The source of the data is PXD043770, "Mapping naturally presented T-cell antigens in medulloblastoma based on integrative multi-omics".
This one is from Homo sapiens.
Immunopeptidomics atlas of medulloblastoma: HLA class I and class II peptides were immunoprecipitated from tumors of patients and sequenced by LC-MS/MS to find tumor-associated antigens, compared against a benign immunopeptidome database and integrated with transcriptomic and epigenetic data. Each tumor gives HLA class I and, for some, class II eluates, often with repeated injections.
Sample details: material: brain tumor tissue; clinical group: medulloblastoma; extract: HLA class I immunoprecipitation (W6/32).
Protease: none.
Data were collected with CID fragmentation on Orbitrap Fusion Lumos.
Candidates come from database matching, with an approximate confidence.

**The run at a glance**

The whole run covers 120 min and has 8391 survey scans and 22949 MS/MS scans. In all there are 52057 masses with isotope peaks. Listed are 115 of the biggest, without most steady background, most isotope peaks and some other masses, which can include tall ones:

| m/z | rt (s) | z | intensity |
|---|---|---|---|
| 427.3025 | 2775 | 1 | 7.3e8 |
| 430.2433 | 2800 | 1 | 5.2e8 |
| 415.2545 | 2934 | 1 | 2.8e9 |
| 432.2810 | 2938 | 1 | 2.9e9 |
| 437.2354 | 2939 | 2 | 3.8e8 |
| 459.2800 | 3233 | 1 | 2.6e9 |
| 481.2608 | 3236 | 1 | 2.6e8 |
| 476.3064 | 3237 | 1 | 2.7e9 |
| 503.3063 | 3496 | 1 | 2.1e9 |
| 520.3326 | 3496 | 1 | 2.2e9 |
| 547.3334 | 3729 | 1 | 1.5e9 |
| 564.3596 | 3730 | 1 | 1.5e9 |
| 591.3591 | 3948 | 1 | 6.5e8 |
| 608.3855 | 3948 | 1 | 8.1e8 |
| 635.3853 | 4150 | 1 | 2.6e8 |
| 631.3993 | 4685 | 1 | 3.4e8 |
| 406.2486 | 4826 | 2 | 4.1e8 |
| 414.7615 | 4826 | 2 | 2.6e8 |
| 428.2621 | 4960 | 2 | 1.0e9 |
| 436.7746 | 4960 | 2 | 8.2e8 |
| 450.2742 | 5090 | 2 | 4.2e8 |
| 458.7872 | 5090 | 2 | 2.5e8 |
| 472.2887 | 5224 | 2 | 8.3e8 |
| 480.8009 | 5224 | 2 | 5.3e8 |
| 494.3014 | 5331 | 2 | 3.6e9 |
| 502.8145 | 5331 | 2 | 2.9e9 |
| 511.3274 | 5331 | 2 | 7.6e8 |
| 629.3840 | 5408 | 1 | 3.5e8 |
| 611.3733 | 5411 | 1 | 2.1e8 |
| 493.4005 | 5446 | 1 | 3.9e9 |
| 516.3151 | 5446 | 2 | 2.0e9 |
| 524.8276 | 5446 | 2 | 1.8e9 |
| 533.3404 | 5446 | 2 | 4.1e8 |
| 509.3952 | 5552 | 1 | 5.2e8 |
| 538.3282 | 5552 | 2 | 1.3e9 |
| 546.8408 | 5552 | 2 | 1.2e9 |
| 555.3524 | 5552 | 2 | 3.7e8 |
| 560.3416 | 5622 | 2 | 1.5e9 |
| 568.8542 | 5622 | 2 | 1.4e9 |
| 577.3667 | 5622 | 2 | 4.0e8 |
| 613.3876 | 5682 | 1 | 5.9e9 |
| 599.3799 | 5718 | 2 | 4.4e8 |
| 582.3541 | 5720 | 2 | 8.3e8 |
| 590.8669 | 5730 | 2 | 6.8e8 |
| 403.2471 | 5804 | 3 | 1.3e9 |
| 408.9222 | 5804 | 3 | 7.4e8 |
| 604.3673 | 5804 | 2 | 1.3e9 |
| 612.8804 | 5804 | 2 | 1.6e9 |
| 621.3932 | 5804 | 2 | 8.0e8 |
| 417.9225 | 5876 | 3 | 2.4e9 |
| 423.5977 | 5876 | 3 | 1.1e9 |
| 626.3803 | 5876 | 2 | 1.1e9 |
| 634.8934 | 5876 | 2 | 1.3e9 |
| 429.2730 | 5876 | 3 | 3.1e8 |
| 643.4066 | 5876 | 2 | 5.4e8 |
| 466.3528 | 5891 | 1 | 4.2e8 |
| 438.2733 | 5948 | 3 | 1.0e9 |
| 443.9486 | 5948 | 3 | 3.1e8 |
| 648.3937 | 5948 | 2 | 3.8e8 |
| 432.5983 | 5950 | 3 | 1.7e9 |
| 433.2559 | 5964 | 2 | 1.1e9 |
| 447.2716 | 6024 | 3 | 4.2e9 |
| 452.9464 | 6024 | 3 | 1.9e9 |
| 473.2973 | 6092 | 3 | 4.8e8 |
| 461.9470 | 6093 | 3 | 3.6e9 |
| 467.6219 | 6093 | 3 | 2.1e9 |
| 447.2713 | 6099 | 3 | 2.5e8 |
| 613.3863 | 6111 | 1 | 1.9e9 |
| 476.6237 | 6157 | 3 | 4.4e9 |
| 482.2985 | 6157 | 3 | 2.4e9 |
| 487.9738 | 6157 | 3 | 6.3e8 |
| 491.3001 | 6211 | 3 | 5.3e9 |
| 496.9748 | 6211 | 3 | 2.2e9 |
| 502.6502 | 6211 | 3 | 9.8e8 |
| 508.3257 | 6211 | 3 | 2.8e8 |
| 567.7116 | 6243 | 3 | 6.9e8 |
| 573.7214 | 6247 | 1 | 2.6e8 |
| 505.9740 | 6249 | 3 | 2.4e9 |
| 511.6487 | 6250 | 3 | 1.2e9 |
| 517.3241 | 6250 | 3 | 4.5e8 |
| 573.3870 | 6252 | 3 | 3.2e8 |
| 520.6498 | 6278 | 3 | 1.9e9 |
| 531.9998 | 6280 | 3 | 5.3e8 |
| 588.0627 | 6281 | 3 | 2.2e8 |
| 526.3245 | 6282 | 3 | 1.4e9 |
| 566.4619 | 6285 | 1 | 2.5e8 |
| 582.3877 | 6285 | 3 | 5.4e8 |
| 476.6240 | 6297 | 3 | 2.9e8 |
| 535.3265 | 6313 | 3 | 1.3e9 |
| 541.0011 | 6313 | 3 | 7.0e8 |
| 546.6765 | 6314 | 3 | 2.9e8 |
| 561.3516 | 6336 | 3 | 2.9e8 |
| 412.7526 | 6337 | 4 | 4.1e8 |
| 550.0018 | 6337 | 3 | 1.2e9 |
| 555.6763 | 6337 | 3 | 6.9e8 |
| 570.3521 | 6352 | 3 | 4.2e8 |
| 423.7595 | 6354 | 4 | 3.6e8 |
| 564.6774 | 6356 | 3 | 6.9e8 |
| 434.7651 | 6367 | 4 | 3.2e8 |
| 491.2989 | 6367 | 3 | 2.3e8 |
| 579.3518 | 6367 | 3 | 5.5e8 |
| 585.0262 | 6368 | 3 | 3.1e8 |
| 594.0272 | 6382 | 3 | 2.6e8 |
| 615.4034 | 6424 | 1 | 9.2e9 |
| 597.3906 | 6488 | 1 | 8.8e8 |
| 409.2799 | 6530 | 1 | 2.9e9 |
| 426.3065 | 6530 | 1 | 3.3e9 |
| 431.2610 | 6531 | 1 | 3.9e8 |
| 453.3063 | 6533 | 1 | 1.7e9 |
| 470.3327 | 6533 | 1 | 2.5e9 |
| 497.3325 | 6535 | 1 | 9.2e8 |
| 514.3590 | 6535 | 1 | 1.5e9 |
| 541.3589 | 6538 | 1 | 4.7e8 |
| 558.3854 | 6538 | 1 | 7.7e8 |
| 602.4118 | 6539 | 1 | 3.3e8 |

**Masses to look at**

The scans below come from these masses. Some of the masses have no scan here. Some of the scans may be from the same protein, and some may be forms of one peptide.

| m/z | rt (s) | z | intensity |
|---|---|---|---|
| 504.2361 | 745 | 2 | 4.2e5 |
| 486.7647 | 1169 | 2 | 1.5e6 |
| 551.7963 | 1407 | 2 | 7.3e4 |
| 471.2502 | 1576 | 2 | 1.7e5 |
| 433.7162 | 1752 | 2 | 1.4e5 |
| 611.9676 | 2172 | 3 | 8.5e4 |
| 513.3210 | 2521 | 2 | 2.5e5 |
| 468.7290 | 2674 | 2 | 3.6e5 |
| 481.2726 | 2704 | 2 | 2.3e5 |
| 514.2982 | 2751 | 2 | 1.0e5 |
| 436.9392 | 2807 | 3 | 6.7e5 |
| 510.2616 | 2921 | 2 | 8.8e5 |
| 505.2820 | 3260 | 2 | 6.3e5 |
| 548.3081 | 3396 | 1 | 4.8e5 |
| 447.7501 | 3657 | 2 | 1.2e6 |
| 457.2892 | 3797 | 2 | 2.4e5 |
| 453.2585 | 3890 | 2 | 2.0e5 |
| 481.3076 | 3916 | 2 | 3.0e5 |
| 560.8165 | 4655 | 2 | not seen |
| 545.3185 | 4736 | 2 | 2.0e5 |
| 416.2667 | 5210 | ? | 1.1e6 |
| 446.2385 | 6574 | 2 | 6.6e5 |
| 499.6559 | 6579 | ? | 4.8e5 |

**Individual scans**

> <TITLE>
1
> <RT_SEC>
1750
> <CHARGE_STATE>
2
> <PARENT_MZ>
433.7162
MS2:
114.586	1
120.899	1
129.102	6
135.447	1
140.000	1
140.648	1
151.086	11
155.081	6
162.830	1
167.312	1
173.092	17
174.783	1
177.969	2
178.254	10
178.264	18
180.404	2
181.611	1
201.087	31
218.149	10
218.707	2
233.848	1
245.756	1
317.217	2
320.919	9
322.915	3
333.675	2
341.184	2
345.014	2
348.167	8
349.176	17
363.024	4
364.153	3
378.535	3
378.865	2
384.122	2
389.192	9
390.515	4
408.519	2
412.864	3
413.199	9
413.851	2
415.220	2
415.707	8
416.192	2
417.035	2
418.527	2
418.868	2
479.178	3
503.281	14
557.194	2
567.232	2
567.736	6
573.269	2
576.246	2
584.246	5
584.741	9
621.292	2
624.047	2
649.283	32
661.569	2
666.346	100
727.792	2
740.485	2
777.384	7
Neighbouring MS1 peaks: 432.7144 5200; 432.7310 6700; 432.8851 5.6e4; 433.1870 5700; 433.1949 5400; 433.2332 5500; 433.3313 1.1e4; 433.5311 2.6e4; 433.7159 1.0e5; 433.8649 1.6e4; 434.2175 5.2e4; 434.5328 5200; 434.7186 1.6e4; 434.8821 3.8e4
What it could be:
  AEYDAVKA (firm, 99%)
Protein: Nesprin-3 (SYNE3, Q6ZMZ3)
Matched peaks: 666.346 -> y6, 649.283 -> b6, 201.087 -> b2, 173.092 -> a2, 503.281 -> y5, 218.149 -> y2, 389.192 -> b7 2+, 777.384 -> b7, 364.153 -> b3, 479.178 -> b4, 621.292 -> a6, 333.675 -> y6 2+, 317.217 -> y3

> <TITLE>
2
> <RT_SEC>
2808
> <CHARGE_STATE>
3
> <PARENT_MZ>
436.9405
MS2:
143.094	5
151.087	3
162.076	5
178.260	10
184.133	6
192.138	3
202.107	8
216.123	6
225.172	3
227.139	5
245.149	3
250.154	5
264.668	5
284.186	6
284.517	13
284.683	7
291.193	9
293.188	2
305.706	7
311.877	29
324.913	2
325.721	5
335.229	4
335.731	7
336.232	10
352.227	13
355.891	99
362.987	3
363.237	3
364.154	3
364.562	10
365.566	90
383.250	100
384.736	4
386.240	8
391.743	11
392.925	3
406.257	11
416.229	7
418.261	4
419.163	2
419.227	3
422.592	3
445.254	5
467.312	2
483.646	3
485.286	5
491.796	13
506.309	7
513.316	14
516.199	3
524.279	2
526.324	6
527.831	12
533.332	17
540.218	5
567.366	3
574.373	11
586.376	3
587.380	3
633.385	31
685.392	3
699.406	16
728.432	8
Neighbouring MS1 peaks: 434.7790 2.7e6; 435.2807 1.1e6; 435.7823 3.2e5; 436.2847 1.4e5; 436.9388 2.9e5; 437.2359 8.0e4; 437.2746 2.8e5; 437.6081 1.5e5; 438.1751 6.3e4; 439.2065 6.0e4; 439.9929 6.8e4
What it could be: no reliable match

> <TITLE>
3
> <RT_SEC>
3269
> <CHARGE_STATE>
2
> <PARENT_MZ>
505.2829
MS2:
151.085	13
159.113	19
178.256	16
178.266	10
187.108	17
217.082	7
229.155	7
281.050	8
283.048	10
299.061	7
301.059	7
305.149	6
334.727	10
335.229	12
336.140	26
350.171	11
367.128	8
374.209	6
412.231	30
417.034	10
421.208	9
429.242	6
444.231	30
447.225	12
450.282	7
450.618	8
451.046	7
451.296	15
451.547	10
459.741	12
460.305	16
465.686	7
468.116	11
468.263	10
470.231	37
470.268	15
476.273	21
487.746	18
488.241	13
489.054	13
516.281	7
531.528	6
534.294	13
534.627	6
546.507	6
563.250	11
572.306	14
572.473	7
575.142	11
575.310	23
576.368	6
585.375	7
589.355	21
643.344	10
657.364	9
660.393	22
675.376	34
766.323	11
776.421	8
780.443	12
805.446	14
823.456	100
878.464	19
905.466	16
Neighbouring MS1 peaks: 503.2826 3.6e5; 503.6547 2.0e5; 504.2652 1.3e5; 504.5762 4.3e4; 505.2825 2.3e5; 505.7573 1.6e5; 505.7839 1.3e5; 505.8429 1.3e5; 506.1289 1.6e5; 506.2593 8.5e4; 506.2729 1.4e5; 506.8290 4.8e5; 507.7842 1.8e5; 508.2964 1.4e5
What it could be:
  SVYALKDTL (firm, 99%)
Protein: Fibronectin (FN1, P02751)
Matched peaks: 823.456 -> y7, 412.231 -> y7 2+, 660.393 -> y6, 476.273 -> y4, 589.355 -> y5, 159.113 -> a2, 878.464 -> b8, 187.108 -> b2, 805.446 -> y7-H2O, 534.294 -> b5, 350.171 -> b3, 421.208 -> b4, 516.281 -> b5-H2O
Further peaks fit a co-eluting peptide: LLM(+15.99)TSLTES (2+, m/z 505.76): 336.140 -> y3, 374.209 -> b3, 675.376 -> b6, 776.421 -> b7, 905.466 -> b8

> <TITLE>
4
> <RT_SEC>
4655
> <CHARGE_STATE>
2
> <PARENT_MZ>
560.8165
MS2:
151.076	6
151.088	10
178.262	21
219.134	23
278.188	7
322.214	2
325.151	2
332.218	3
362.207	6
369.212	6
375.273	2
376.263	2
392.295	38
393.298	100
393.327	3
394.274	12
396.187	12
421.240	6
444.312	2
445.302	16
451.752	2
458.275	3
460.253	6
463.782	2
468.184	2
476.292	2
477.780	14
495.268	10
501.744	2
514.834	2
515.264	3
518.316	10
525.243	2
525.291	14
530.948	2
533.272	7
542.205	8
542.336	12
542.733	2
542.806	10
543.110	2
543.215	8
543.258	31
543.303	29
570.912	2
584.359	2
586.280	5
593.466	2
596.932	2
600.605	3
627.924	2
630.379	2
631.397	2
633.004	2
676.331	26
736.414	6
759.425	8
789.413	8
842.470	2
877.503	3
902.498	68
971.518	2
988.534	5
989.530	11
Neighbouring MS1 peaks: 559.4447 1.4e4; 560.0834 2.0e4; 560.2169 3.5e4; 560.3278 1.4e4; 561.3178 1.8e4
What it could be:
  VVYEGQLISI (firm, 99%)
Protein: Fibronectin (FN1, P02751)
Matched peaks: 902.498 -> b8, 676.331 -> b6, 219.134 -> y2, 445.302 -> y4, 989.530 -> b9, 789.413 -> b7, 759.425 -> y7, 362.207 -> b3, 332.218 -> y3, 630.379 -> y6, 971.518 -> b9-H2O

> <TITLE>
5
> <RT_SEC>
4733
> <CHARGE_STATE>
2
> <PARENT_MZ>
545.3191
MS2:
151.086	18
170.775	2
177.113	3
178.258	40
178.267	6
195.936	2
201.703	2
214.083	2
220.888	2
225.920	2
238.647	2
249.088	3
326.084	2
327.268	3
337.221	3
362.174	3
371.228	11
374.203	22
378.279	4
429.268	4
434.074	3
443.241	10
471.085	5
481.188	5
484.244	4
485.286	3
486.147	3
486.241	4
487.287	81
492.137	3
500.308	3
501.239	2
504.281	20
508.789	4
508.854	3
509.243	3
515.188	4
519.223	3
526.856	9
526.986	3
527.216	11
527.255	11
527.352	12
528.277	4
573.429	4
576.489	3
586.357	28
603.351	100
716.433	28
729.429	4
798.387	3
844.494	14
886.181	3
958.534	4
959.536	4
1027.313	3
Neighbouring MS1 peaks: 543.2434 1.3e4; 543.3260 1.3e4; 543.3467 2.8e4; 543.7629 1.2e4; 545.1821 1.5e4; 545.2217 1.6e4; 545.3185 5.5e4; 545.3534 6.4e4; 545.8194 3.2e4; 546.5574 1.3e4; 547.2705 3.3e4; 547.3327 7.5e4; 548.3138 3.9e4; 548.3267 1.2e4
What it could be:
  VQYIVLQNI (firm, 99%)
Protein: AP-3 complex subunit beta-1 (AP3B1, O00203)
Matched peaks: 603.351 -> b5, 487.287 -> y4, 716.433 -> b6, 586.357 -> y5, 374.203 -> y3, 504.281 -> b4, 844.494 -> b7, 959.536 -> b8 13C, 958.534 -> b8

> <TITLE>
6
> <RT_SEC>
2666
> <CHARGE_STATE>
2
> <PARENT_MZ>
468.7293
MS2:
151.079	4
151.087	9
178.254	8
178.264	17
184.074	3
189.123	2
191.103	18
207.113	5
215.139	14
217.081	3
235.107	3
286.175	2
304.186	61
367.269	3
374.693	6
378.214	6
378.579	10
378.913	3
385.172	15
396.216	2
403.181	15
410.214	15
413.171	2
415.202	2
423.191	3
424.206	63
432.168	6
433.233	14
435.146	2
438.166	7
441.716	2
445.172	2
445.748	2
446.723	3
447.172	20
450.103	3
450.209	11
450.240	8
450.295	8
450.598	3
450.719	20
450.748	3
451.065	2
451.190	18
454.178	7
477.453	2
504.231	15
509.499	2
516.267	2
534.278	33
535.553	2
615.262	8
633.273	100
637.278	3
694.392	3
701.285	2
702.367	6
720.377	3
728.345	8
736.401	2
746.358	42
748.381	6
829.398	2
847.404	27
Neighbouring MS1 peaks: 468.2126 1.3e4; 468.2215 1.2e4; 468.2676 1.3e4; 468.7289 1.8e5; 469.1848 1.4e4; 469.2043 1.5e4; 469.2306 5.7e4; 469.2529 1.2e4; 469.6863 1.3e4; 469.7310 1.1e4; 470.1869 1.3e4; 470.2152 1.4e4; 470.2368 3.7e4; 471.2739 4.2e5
What it could be:
  SESVTEITA (firm, 99%)
Protein: Fibronectin (FN1, P02751)
Matched peaks: 633.273 -> b6, 304.186 -> y3, 746.358 -> b7, 534.278 -> y5, 847.404 -> b8, 191.103 -> y2, 385.172 -> b4-H2O, 403.181 -> b4, 504.231 -> b5, 433.233 -> y4, 215.139 -> int IT, 728.345 -> b7-H2O, 615.262 -> b6-H2O, 702.367 -> y7-H2O, 217.081 -> b2, 720.377 -> y7, 829.398 -> b8-H2O, 286.175 -> y3-H2O, 516.267 -> y5-H2O

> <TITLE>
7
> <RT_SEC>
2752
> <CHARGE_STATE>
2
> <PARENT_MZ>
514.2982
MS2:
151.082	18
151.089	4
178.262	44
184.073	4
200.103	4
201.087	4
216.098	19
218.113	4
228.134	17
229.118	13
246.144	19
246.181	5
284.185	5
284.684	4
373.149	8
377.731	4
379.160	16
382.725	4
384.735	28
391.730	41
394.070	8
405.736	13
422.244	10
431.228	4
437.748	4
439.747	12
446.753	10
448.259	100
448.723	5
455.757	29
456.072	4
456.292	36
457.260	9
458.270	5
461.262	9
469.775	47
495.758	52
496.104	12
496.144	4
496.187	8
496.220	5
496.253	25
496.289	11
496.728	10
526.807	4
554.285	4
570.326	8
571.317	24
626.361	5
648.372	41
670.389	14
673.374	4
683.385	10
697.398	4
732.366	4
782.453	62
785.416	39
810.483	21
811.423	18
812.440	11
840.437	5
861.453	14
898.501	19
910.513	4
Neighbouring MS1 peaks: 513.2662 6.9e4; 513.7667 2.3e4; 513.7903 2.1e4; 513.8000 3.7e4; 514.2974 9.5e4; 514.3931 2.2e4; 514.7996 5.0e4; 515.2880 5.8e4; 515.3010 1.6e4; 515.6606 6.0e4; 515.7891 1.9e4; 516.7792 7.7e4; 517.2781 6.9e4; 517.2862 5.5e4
What it could be:
  RLSTPAGVQV (firm, 99%)
Protein: Large ribosomal subunit protein bL34m (MRPL34, Q9BQ48)
Matched peaks: 782.453 -> b8, 391.730 -> b8 2+, 455.757 -> b9 2+, 246.144 -> y2, 228.134 -> y2-H2O, 229.118 -> y2-NH3, 683.385 -> b7, 446.753 -> b9-H2O 2+, 570.326 -> y6, 626.361 -> b6, 458.270 -> b4, 382.725 -> b8-H2O 2+, 910.513 -> b9

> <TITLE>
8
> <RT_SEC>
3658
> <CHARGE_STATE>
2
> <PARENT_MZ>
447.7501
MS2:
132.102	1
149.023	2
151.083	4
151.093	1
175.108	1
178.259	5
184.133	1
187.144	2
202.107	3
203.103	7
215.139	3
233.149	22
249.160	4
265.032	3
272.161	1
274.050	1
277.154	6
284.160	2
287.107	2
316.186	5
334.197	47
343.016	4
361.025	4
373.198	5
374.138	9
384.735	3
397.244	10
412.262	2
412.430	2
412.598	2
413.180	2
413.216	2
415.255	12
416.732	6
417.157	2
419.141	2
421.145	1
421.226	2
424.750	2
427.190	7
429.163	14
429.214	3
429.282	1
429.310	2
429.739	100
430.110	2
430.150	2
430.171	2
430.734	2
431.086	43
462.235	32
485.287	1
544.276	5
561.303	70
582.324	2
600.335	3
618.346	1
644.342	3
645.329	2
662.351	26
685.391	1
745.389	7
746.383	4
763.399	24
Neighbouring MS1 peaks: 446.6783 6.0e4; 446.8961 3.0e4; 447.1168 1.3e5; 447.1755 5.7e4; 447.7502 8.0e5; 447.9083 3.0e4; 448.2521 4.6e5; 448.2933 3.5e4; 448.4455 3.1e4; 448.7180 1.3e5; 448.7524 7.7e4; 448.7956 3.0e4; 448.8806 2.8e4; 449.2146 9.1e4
What it could be:
  YLGQVTTI (firm, 99%)
Protein: SUMO-activating enzyme subunit 2 (UBA2, Q9UBT2)
Matched peaks: 561.303 -> b5, 334.197 -> y3, 462.235 -> b4, 662.351 -> b6, 763.399 -> b7, 233.149 -> y2, 415.255 -> y4-H2O, 745.389 -> b7-H2O, 203.103 -> int TT, 277.154 -> b2, 316.186 -> y3-H2O, 544.276 -> b5-NH3, 249.160 -> a2, 600.335 -> y6-H2O, 644.342 -> b6-H2O, 215.139 -> y2-H2O, 645.329 -> b6-NH3, 132.102 -> y1, 175.108 -> int TT-CO, 618.346 -> y6

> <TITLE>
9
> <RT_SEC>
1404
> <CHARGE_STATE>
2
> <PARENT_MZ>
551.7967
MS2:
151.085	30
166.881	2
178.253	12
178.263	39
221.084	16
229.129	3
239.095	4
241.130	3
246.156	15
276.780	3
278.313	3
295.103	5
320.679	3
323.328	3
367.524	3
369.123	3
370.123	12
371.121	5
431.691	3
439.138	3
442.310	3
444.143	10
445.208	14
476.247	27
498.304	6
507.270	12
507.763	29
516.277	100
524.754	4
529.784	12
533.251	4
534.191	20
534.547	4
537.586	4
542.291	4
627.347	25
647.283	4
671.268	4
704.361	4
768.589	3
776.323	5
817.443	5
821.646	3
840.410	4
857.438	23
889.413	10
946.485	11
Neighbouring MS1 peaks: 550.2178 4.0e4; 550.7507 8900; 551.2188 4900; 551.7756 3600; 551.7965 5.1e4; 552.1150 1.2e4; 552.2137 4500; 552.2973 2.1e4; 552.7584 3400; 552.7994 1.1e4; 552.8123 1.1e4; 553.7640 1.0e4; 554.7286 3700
What it could be:
  REIVETERA (firm, 99%)
Protein: Pleckstrin homology domain-containing family G member 2 (PLEKHG2, Q9H7P9)
Matched peaks: 476.247 -> y4, 627.347 -> b5, 857.438 -> b7, 246.156 -> y2, 507.270 -> b8 2+, 946.485 -> y8, 498.304 -> b4, 817.443 -> y7, 704.361 -> y6, 840.410 -> b7-NH3, 229.129 -> y2-NH3

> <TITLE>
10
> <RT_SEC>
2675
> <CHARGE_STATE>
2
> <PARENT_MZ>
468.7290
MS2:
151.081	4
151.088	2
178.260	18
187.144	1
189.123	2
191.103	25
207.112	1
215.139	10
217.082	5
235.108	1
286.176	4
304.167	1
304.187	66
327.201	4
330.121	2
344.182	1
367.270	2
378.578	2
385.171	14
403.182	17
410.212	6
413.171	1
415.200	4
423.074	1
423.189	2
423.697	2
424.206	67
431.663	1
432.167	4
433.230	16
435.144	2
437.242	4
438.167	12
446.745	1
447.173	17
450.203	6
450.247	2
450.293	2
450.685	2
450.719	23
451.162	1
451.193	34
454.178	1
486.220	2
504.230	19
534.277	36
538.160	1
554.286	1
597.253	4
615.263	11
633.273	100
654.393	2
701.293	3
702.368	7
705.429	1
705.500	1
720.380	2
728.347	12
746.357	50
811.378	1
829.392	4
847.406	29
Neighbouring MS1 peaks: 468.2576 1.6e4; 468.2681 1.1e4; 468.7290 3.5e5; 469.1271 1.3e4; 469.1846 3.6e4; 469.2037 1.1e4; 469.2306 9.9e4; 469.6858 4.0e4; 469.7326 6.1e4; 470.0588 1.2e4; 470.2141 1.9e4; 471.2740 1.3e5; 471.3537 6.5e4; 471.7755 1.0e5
The same precursor as scan 6 and at about the same time. Recurring here: scan 6's b6, b7, b8, y2, y3, y4, y5 and y7.
What it could be:
  SESVTEITA (firm, 99%)
Protein: Fibronectin (FN1, P02751)
Matched peaks: 633.273 -> b6, 304.187 -> y3, 746.357 -> b7, 534.277 -> y5, 847.406 -> b8, 191.103 -> y2, 504.230 -> b5, 403.182 -> b4, 433.230 -> y4, 385.171 -> b4-H2O, 728.347 -> b7-H2O, 615.263 -> b6-H2O, 215.139 -> int IT, 702.368 -> y7-H2O, 217.082 -> b2, 829.392 -> b8-H2O, 286.176 -> y3-H2O, 486.220 -> b5-H2O, 720.380 -> y7, 187.144 -> int IT-CO, 344.182 -> int TEI

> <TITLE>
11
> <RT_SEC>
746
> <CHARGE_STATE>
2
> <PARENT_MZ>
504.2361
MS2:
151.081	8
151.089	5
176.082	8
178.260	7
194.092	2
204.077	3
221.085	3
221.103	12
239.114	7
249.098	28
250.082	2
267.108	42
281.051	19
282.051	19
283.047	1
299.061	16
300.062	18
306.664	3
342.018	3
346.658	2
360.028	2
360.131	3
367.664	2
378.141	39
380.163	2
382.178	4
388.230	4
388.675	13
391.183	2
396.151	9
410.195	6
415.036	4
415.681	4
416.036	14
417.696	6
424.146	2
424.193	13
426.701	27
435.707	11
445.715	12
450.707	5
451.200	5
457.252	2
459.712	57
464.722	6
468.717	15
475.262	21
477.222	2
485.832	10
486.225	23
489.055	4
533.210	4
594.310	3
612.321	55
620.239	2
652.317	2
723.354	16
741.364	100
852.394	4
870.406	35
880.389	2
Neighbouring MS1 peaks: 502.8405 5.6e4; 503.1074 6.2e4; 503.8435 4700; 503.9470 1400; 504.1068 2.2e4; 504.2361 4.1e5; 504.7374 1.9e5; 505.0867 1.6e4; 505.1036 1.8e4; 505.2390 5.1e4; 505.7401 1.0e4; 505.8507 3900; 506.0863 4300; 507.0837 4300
What it could be:
  HEEHSRAAA (firm, 99%)
Protein: Collagen alpha-1(IV) chain (COL4A1, P02462)
Matched peaks: 741.364 -> y7, 459.712 -> b8 2+, 612.321 -> y6, 267.108 -> b2, 378.141 -> b3-H2O, 870.406 -> y8, 249.098 -> b2-H2O, 426.701 -> y8-H2O 2+, 475.262 -> y5, 723.354 -> y7-H2O, 424.193 -> b7 2+, 388.675 -> b6 2+, 435.707 -> y8 2+, 396.151 -> b3, 239.114 -> a2, 451.200 -> b8-NH3 2+, 450.707 -> b8-H2O 2+, 533.210 -> b4, 852.394 -> y8-H2O, 415.681 -> b7-NH3 2+, 388.230 -> y4, 306.664 -> y6 2+, 594.310 -> y6-H2O, 380.163 -> b6-NH3 2+, 457.252 -> y5-H2O, 620.239 -> b5

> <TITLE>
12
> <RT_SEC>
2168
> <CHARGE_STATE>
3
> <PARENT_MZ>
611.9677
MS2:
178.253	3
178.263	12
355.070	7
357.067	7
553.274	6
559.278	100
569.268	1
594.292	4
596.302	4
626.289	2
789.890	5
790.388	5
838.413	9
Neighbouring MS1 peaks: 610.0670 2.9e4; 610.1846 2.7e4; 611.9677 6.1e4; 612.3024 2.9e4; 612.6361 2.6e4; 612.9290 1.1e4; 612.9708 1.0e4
What it could be: none found

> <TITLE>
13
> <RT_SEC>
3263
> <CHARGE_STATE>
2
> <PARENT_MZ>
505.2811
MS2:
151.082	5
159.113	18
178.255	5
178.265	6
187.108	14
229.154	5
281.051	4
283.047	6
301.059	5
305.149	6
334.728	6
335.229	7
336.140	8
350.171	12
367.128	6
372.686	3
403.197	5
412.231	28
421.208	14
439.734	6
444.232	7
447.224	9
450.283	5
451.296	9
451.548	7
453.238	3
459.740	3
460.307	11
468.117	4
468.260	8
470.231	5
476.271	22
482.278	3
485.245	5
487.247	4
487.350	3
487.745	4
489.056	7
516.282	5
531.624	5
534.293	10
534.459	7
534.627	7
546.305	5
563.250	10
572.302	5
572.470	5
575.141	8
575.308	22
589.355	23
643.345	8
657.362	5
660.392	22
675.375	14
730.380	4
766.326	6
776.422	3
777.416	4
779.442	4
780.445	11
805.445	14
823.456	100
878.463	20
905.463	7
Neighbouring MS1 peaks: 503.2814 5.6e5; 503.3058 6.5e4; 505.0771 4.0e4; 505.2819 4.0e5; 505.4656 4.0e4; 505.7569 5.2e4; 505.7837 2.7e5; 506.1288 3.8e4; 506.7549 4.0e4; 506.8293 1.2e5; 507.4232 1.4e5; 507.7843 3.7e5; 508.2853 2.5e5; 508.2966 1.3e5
The same precursor as scan 3 and at about the same time. Recurring here: that scan's b4, b5, b8, y4, y5, y6, y7 and y7 2+.
What it could be:
  SVYALKDTL (firm, 99%)
Protein: Fibronectin (FN1, P02751)
Matched peaks: 823.456 -> y7, 412.231 -> y7 2+, 589.355 -> y5, 660.392 -> y6, 476.271 -> y4, 878.463 -> b8, 159.113 -> a2, 187.108 -> b2, 805.445 -> y7-H2O, 421.208 -> b4, 350.171 -> b3, 534.293 -> b5, 439.734 -> b8 2+, 516.282 -> b5-H2O, 403.197 -> b4-H2O, 777.416 -> b7
Further peaks fit a co-eluting peptide: LLM(+15.99)TSLTES (2+, m/z 505.76): 336.140 -> y3, 675.375 -> b6, 776.422 -> b7, 905.463 -> b8

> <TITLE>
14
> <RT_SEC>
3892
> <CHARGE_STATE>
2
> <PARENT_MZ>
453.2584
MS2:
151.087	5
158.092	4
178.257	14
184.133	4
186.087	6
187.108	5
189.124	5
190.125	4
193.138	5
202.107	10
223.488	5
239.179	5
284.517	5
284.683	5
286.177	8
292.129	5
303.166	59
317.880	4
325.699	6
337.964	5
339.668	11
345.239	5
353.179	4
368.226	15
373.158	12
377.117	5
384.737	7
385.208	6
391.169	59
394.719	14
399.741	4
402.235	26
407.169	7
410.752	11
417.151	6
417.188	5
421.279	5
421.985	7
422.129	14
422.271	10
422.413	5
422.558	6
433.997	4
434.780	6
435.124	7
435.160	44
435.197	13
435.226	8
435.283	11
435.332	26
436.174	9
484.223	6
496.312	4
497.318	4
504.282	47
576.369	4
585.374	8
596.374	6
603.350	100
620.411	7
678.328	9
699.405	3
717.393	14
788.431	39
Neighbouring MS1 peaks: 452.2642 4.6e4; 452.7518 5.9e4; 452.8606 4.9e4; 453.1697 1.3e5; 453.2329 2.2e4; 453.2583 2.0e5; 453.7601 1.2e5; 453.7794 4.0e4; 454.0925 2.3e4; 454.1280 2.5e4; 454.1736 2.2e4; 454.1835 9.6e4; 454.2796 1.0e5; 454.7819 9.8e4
What it could be:
  YQLVVNAV (firm, 99%)
Protein: Suppressor of cytokine signaling 3 (SOCS3, O14543)
Matched peaks: 603.350 -> b5, 303.166 -> y3, 504.282 -> b4, 788.431 -> b7, 402.235 -> y4, 717.393 -> b6, 385.208 -> y4-NH3, 189.124 -> y2, 292.129 -> b2

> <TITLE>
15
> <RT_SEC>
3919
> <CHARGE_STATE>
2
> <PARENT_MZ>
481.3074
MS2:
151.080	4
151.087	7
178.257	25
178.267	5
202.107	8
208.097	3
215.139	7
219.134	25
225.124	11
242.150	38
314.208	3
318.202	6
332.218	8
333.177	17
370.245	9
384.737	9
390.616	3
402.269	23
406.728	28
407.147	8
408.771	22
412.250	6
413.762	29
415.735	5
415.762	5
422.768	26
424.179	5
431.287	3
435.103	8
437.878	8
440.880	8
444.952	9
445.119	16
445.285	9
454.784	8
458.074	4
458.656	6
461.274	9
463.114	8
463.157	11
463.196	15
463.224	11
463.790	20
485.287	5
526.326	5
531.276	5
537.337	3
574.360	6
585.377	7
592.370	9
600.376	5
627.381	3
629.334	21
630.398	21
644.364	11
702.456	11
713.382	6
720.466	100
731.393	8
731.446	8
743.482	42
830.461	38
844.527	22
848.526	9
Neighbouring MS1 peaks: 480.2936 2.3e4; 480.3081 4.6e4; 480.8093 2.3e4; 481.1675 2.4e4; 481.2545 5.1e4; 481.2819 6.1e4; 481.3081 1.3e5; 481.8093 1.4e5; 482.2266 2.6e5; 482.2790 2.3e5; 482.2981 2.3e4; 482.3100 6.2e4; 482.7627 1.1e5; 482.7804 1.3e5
What it could be:
  LQKIFLTV (firm, 99%)
Protein: E3 ubiquitin-protein ligase DTX3L (DTX3L, Q8TDB6)
Matched peaks: 720.466 -> y6, 743.482 -> b6, 242.150 -> b2, 413.762 -> b7-H2O 2+, 422.768 -> b7 2+, 219.134 -> y2, 844.527 -> b7, 630.398 -> b5, 225.124 -> b2-NH3, 702.456 -> y6-H2O, 848.526 -> y7, 461.274 -> y4-H2O, 592.370 -> y5, 370.245 -> b3, 332.218 -> y3, 215.139 -> int LT, 574.360 -> y5-H2O, 415.762 -> y7-H2O 2+, 314.208 -> y3-H2O

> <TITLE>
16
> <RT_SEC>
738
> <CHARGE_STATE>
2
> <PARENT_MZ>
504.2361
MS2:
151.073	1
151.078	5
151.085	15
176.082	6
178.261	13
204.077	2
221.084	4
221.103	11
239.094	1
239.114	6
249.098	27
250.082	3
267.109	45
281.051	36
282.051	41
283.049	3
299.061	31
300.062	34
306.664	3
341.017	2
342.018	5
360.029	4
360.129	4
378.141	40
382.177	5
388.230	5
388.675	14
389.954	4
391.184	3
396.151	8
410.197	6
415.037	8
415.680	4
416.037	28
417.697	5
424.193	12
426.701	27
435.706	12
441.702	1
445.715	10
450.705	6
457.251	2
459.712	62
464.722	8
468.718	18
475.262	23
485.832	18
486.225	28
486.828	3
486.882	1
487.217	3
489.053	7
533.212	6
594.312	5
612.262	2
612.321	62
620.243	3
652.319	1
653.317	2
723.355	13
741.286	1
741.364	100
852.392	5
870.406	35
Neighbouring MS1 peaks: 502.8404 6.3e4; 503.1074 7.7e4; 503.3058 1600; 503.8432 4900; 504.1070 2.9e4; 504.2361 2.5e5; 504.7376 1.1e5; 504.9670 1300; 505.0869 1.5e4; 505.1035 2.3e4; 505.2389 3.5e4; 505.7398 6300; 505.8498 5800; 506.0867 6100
Same precursor as scan 11 and at about the same time. Shared peaks include scan 11's b8 2+, y4, y5, y6, y6 2+, y7, y8 and y8 2+.
What it could be:
  HEEHSRAAA (firm, 99%)
Protein: Collagen alpha-1(IV) chain (COL4A1, P02462)
Matched peaks: 741.364 -> y7, 612.321 -> y6, 459.712 -> b8 2+, 267.109 -> b2, 378.141 -> b3-H2O, 870.406 -> y8, 249.098 -> b2-H2O, 426.701 -> y8-H2O 2+, 475.262 -> y5, 388.675 -> b6 2+, 723.355 -> y7-H2O, 424.193 -> b7 2+, 435.706 -> y8 2+, 396.151 -> b3, 239.114 -> a2, 533.212 -> b4, 450.705 -> b8-H2O 2+, 852.392 -> y8-H2O, 388.230 -> y4, 594.312 -> y6-H2O, 415.680 -> b7-NH3 2+, 620.243 -> b5, 306.664 -> y6 2+, 457.251 -> y5-H2O

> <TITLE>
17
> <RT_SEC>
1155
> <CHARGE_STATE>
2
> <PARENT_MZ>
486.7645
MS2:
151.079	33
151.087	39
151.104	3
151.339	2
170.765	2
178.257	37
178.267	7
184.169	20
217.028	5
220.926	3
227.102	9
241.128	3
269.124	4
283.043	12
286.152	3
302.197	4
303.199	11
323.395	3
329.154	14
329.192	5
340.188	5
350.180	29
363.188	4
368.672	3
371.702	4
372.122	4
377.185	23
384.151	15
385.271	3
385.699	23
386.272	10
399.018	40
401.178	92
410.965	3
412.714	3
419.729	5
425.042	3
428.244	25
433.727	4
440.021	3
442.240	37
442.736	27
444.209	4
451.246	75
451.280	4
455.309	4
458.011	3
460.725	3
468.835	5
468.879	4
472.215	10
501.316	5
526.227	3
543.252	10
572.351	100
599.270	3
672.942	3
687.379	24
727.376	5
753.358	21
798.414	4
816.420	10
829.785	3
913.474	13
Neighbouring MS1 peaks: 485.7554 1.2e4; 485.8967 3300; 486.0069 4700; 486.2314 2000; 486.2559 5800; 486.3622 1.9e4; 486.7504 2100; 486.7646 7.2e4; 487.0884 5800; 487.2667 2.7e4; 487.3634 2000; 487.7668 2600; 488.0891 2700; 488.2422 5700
What it could be:
  REDAARAIA (firm, 99%)
Protein: Eukaryotic translation initiation factor 3 subunit G (EIF3G, O75821)
Matched peaks: 572.351 -> y6, 401.178 -> b3, 442.240 -> b8 2+, 350.180 -> b6 2+, 687.379 -> y7, 377.185 -> b7-NH3 2+, 385.699 -> b7 2+, 753.358 -> b7-NH3, 384.151 -> b3-NH3, 472.215 -> b4, 816.420 -> y8, 543.252 -> b5, 501.316 -> y5, 269.124 -> b2-NH3, 798.414 -> y8-H2O, 433.727 -> b8-NH3 2+, 526.227 -> b5-NH3, 286.152 -> b2

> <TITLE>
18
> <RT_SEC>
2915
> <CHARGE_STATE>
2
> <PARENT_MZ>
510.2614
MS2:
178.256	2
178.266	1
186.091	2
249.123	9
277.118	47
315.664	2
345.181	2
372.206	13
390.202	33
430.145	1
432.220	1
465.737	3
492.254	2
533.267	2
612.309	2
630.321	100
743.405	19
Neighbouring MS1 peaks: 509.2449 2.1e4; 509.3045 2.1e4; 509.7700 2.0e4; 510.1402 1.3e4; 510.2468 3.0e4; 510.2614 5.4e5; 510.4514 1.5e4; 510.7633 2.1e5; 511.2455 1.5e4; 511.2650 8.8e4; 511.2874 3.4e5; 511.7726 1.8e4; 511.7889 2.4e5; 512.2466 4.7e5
What it could be:
  FEIPTGREA (firm, 99%)
Protein: ABI gene family member 3 (ABI3, Q9P2A4)
Matched peaks: 630.321 -> y6, 277.118 -> b2, 390.202 -> b3, 743.405 -> y7, 372.206 -> y7 2+, 249.123 -> a2, 465.737 -> b8 2+, 315.664 -> y6 2+, 533.267 -> y5, 612.309 -> y6-H2O, 432.220 -> y4

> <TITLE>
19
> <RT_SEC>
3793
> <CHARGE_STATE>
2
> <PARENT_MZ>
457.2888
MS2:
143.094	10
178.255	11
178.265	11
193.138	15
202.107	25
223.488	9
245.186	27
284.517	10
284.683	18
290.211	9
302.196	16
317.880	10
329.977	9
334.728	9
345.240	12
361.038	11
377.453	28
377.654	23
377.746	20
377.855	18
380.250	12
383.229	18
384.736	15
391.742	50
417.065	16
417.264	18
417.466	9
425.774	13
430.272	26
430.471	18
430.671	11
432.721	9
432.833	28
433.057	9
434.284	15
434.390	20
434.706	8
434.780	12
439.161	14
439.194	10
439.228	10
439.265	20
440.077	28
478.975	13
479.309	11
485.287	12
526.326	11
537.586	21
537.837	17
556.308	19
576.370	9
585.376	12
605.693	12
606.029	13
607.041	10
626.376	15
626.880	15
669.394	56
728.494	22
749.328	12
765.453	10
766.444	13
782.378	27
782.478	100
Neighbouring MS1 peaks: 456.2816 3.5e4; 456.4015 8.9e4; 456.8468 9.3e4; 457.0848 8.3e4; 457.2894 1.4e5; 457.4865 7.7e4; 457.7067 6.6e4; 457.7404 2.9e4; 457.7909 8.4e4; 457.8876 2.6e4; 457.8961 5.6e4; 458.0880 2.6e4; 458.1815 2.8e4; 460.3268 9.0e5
What it could be:
  GQKLEILI (firm, 98%)
Protein: CREB3 regulatory factor (CREBRF, Q8IUR6)
Matched peaks: 782.478 -> b7, 669.394 -> b6, 391.742 -> b7 2+, 245.186 -> y2, 728.494 -> y6, 556.308 -> b5, 383.229 -> b7-NH3 2+, 765.453 -> b7-NH3

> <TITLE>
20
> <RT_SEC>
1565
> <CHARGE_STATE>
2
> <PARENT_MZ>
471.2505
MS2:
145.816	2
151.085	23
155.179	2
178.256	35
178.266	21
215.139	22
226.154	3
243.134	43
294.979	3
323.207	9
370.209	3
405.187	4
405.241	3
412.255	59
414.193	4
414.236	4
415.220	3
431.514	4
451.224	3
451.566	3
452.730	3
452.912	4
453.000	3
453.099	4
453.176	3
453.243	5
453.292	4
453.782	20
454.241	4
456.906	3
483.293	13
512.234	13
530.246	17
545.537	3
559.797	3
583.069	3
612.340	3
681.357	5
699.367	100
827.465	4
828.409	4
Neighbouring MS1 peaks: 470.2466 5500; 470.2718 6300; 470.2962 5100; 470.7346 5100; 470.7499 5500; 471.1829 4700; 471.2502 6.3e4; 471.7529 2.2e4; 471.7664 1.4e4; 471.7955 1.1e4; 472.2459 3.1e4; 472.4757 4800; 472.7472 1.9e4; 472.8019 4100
What it could be:
  IESEAPPKA (firm, 99%)
Protein: Protein ARK2N (ARK2N, Q96B23)
Matched peaks: 699.367 -> y7, 412.255 -> y4, 243.134 -> b2, 215.139 -> a2, 530.246 -> b5, 512.234 -> b5-H2O, 483.293 -> y5, 323.207 -> int PPK, 681.357 -> y7-H2O, 828.409 -> y8, 226.154 -> int PK, 612.340 -> y6

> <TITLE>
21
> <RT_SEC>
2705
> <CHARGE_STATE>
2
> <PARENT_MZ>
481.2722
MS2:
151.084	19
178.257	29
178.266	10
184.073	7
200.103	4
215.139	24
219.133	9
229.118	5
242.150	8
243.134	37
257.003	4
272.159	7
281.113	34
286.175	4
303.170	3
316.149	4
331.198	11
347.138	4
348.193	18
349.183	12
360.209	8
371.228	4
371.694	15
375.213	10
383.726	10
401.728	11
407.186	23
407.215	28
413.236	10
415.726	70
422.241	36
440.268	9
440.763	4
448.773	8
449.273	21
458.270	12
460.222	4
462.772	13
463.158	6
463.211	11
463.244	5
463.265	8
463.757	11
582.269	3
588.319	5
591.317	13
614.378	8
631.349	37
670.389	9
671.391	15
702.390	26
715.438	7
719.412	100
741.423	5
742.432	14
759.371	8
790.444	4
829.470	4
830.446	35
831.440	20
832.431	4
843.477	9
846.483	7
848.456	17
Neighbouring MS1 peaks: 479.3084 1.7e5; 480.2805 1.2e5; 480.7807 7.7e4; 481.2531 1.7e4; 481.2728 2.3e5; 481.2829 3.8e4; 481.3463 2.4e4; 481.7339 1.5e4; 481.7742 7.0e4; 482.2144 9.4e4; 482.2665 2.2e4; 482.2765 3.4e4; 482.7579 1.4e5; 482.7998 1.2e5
What it could be:
  IEKIM(+15.99)AQI (firm, 99%)
Protein: SWI/SNF-related matrix-associated actin-dependent regulator of chromatin subfamily A member 5 (SMARCA5, O60264) (or a close relative)
Matched peaks: 719.412 -> y6, 415.726 -> b7 2+, 243.134 -> b2, 631.349 -> b5, 830.446 -> b7, 407.215 -> b7-NH3 2+, 702.390 -> b6, 215.139 -> a2, 449.273 -> precursor-CH4SO 2+, 848.456 -> y7, 591.317 -> y5, 331.198 -> y3, 242.150 -> y2-H2O, 360.209 -> y6 2+, 200.103 -> int AQ, 347.138 -> int M(+15.99)AQ, 371.228 -> b3, 460.222 -> y4-H2O

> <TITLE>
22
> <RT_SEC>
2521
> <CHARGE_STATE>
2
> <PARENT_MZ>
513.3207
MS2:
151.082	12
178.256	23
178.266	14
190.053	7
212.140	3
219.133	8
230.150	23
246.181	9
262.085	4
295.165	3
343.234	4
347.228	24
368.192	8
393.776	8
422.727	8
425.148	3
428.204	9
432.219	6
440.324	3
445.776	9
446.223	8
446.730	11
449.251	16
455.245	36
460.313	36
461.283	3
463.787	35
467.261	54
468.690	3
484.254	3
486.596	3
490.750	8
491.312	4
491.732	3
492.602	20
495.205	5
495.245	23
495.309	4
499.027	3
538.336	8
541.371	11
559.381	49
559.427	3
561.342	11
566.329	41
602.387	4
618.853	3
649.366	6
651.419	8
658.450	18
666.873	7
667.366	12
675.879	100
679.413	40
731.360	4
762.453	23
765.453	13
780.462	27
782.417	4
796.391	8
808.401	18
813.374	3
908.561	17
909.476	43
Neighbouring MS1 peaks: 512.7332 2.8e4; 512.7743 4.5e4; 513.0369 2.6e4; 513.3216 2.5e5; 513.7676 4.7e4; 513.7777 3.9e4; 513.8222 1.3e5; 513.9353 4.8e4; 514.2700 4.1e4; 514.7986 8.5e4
What it could be:
  (-17.03)-QQKVVITKV (firm, 99%)
Protein: NADPH oxidase 1 (NOX1, Q9Y5S8) (or a close relative)
Matched peaks: 467.261 -> b4, 559.381 -> y5, 566.329 -> b5, 679.413 -> b6, 460.313 -> y4, 780.462 -> b7, 347.228 -> y3, 762.453 -> b7-H2O, 230.150 -> int TK, 658.450 -> y6, 908.561 -> b8, 449.251 -> b4-H2O, 541.371 -> y5-H2O, 246.181 -> y2, 445.776 -> b8-H2O 2+, 393.776 -> y7 2+, 538.336 -> a5, 368.192 -> b3, 651.419 -> a6, 343.234 -> int ITK, 440.324 -> int KVVI, 212.140 -> int TK-H2O
Further peaks fit a co-eluting peptide: NM(+15.99)YGKVVTV (2+, m/z 513.77): 219.133 -> y2, 262.085 -> b2, 425.148 -> b3, 602.387 -> y6, 765.453 -> y7, 808.401 -> b7

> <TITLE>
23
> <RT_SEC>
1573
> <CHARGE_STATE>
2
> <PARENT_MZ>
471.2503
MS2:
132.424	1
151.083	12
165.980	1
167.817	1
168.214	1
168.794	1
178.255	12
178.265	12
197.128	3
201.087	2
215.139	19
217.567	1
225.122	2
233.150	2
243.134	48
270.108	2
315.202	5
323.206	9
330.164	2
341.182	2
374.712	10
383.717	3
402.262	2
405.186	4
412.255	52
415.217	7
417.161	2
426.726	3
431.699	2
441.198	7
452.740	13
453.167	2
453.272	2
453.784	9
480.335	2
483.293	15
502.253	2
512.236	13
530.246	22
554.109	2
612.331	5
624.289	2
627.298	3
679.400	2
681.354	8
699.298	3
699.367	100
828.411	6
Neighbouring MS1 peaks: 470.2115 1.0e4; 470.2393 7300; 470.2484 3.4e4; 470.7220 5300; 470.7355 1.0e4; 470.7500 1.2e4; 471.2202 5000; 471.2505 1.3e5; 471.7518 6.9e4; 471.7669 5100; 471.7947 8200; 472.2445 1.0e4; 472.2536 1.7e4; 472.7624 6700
Same precursor as scan 20 and at about the same time. The peaks in common include scan 20's b2, b5, y4, y5, y6, y7 and y8.
What it could be:
  IESEAPPKA (firm, 99%)
Protein: Protein ARK2N (ARK2N, Q96B23)
Matched peaks: 699.367 -> y7, 412.255 -> y4, 243.134 -> b2, 530.246 -> b5, 215.139 -> a2, 483.293 -> y5, 512.236 -> b5-H2O, 323.206 -> int PPK, 681.354 -> y7-H2O, 441.198 -> b4-H2O, 828.411 -> y8, 612.331 -> y6, 315.202 -> y3, 426.726 -> b8 2+, 627.298 -> b6, 502.253 -> a5, 330.164 -> b3, 341.182 -> y7-H2O 2+, 225.122 -> b2-H2O, 201.087 -> int EA, 417.161 -> int ESEA

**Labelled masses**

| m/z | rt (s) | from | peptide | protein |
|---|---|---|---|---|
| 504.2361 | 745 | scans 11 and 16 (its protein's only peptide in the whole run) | HEEHSRAAA | COL4A1 (rests on one peptide) |
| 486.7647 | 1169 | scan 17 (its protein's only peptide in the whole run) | REDAARAIA | EIF3G (rests on one peptide) |
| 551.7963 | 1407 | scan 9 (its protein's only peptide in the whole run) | REIVETERA | PLEKHG2 (rests on one peptide) |
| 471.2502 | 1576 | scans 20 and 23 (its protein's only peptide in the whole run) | IESEAPPKA | ARK2N (rests on one peptide) |
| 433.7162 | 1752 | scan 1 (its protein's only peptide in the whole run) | AEYDAVKA | SYNE3 (rests on one peptide) |
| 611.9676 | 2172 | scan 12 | not assigned | - |
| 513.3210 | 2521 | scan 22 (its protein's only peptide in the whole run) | (-17.03)-QQKVVITKV | NOX1 (or a close relative) (rests on one peptide) |
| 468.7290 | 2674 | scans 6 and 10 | SESVTEITA | FN1 |
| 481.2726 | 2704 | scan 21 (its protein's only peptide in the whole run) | IEKIM(+15.99)AQI | SMARCA5 (or a close relative) (rests on one peptide) |
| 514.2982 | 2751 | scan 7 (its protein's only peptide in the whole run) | RLSTPAGVQV | MRPL34 (rests on one peptide) |
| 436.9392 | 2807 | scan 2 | not assigned | - |
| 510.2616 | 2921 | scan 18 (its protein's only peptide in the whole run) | FEIPTGREA | ABI3 (rests on one peptide) |
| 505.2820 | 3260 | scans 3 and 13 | SVYALKDTL | FN1 |
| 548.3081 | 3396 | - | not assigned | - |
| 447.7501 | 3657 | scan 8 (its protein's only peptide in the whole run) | YLGQVTTI | UBA2 (rests on one peptide) |
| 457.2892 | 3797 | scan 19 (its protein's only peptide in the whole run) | GQKLEILI | CREBRF (rests on one peptide) |
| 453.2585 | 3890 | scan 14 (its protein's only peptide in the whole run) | YQLVVNAV | SOCS3 (rests on one peptide) |
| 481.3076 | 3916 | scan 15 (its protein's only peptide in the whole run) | LQKIFLTV | DTX3L (rests on one peptide) |
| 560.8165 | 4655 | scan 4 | VVYEGQLISI | FN1 |
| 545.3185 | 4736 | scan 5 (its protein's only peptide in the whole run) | VQYIVLQNI | AP3B1 (rests on one peptide) |
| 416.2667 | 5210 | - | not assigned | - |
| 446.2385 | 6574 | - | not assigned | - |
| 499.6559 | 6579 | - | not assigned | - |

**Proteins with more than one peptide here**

- Scans 3, 4, 6, 10 and 13: 3 peptides of Fibronectin (FN1, P02751). These scans cover residues 675-684, 725-733 and 1882-1890 of its 2477 residues.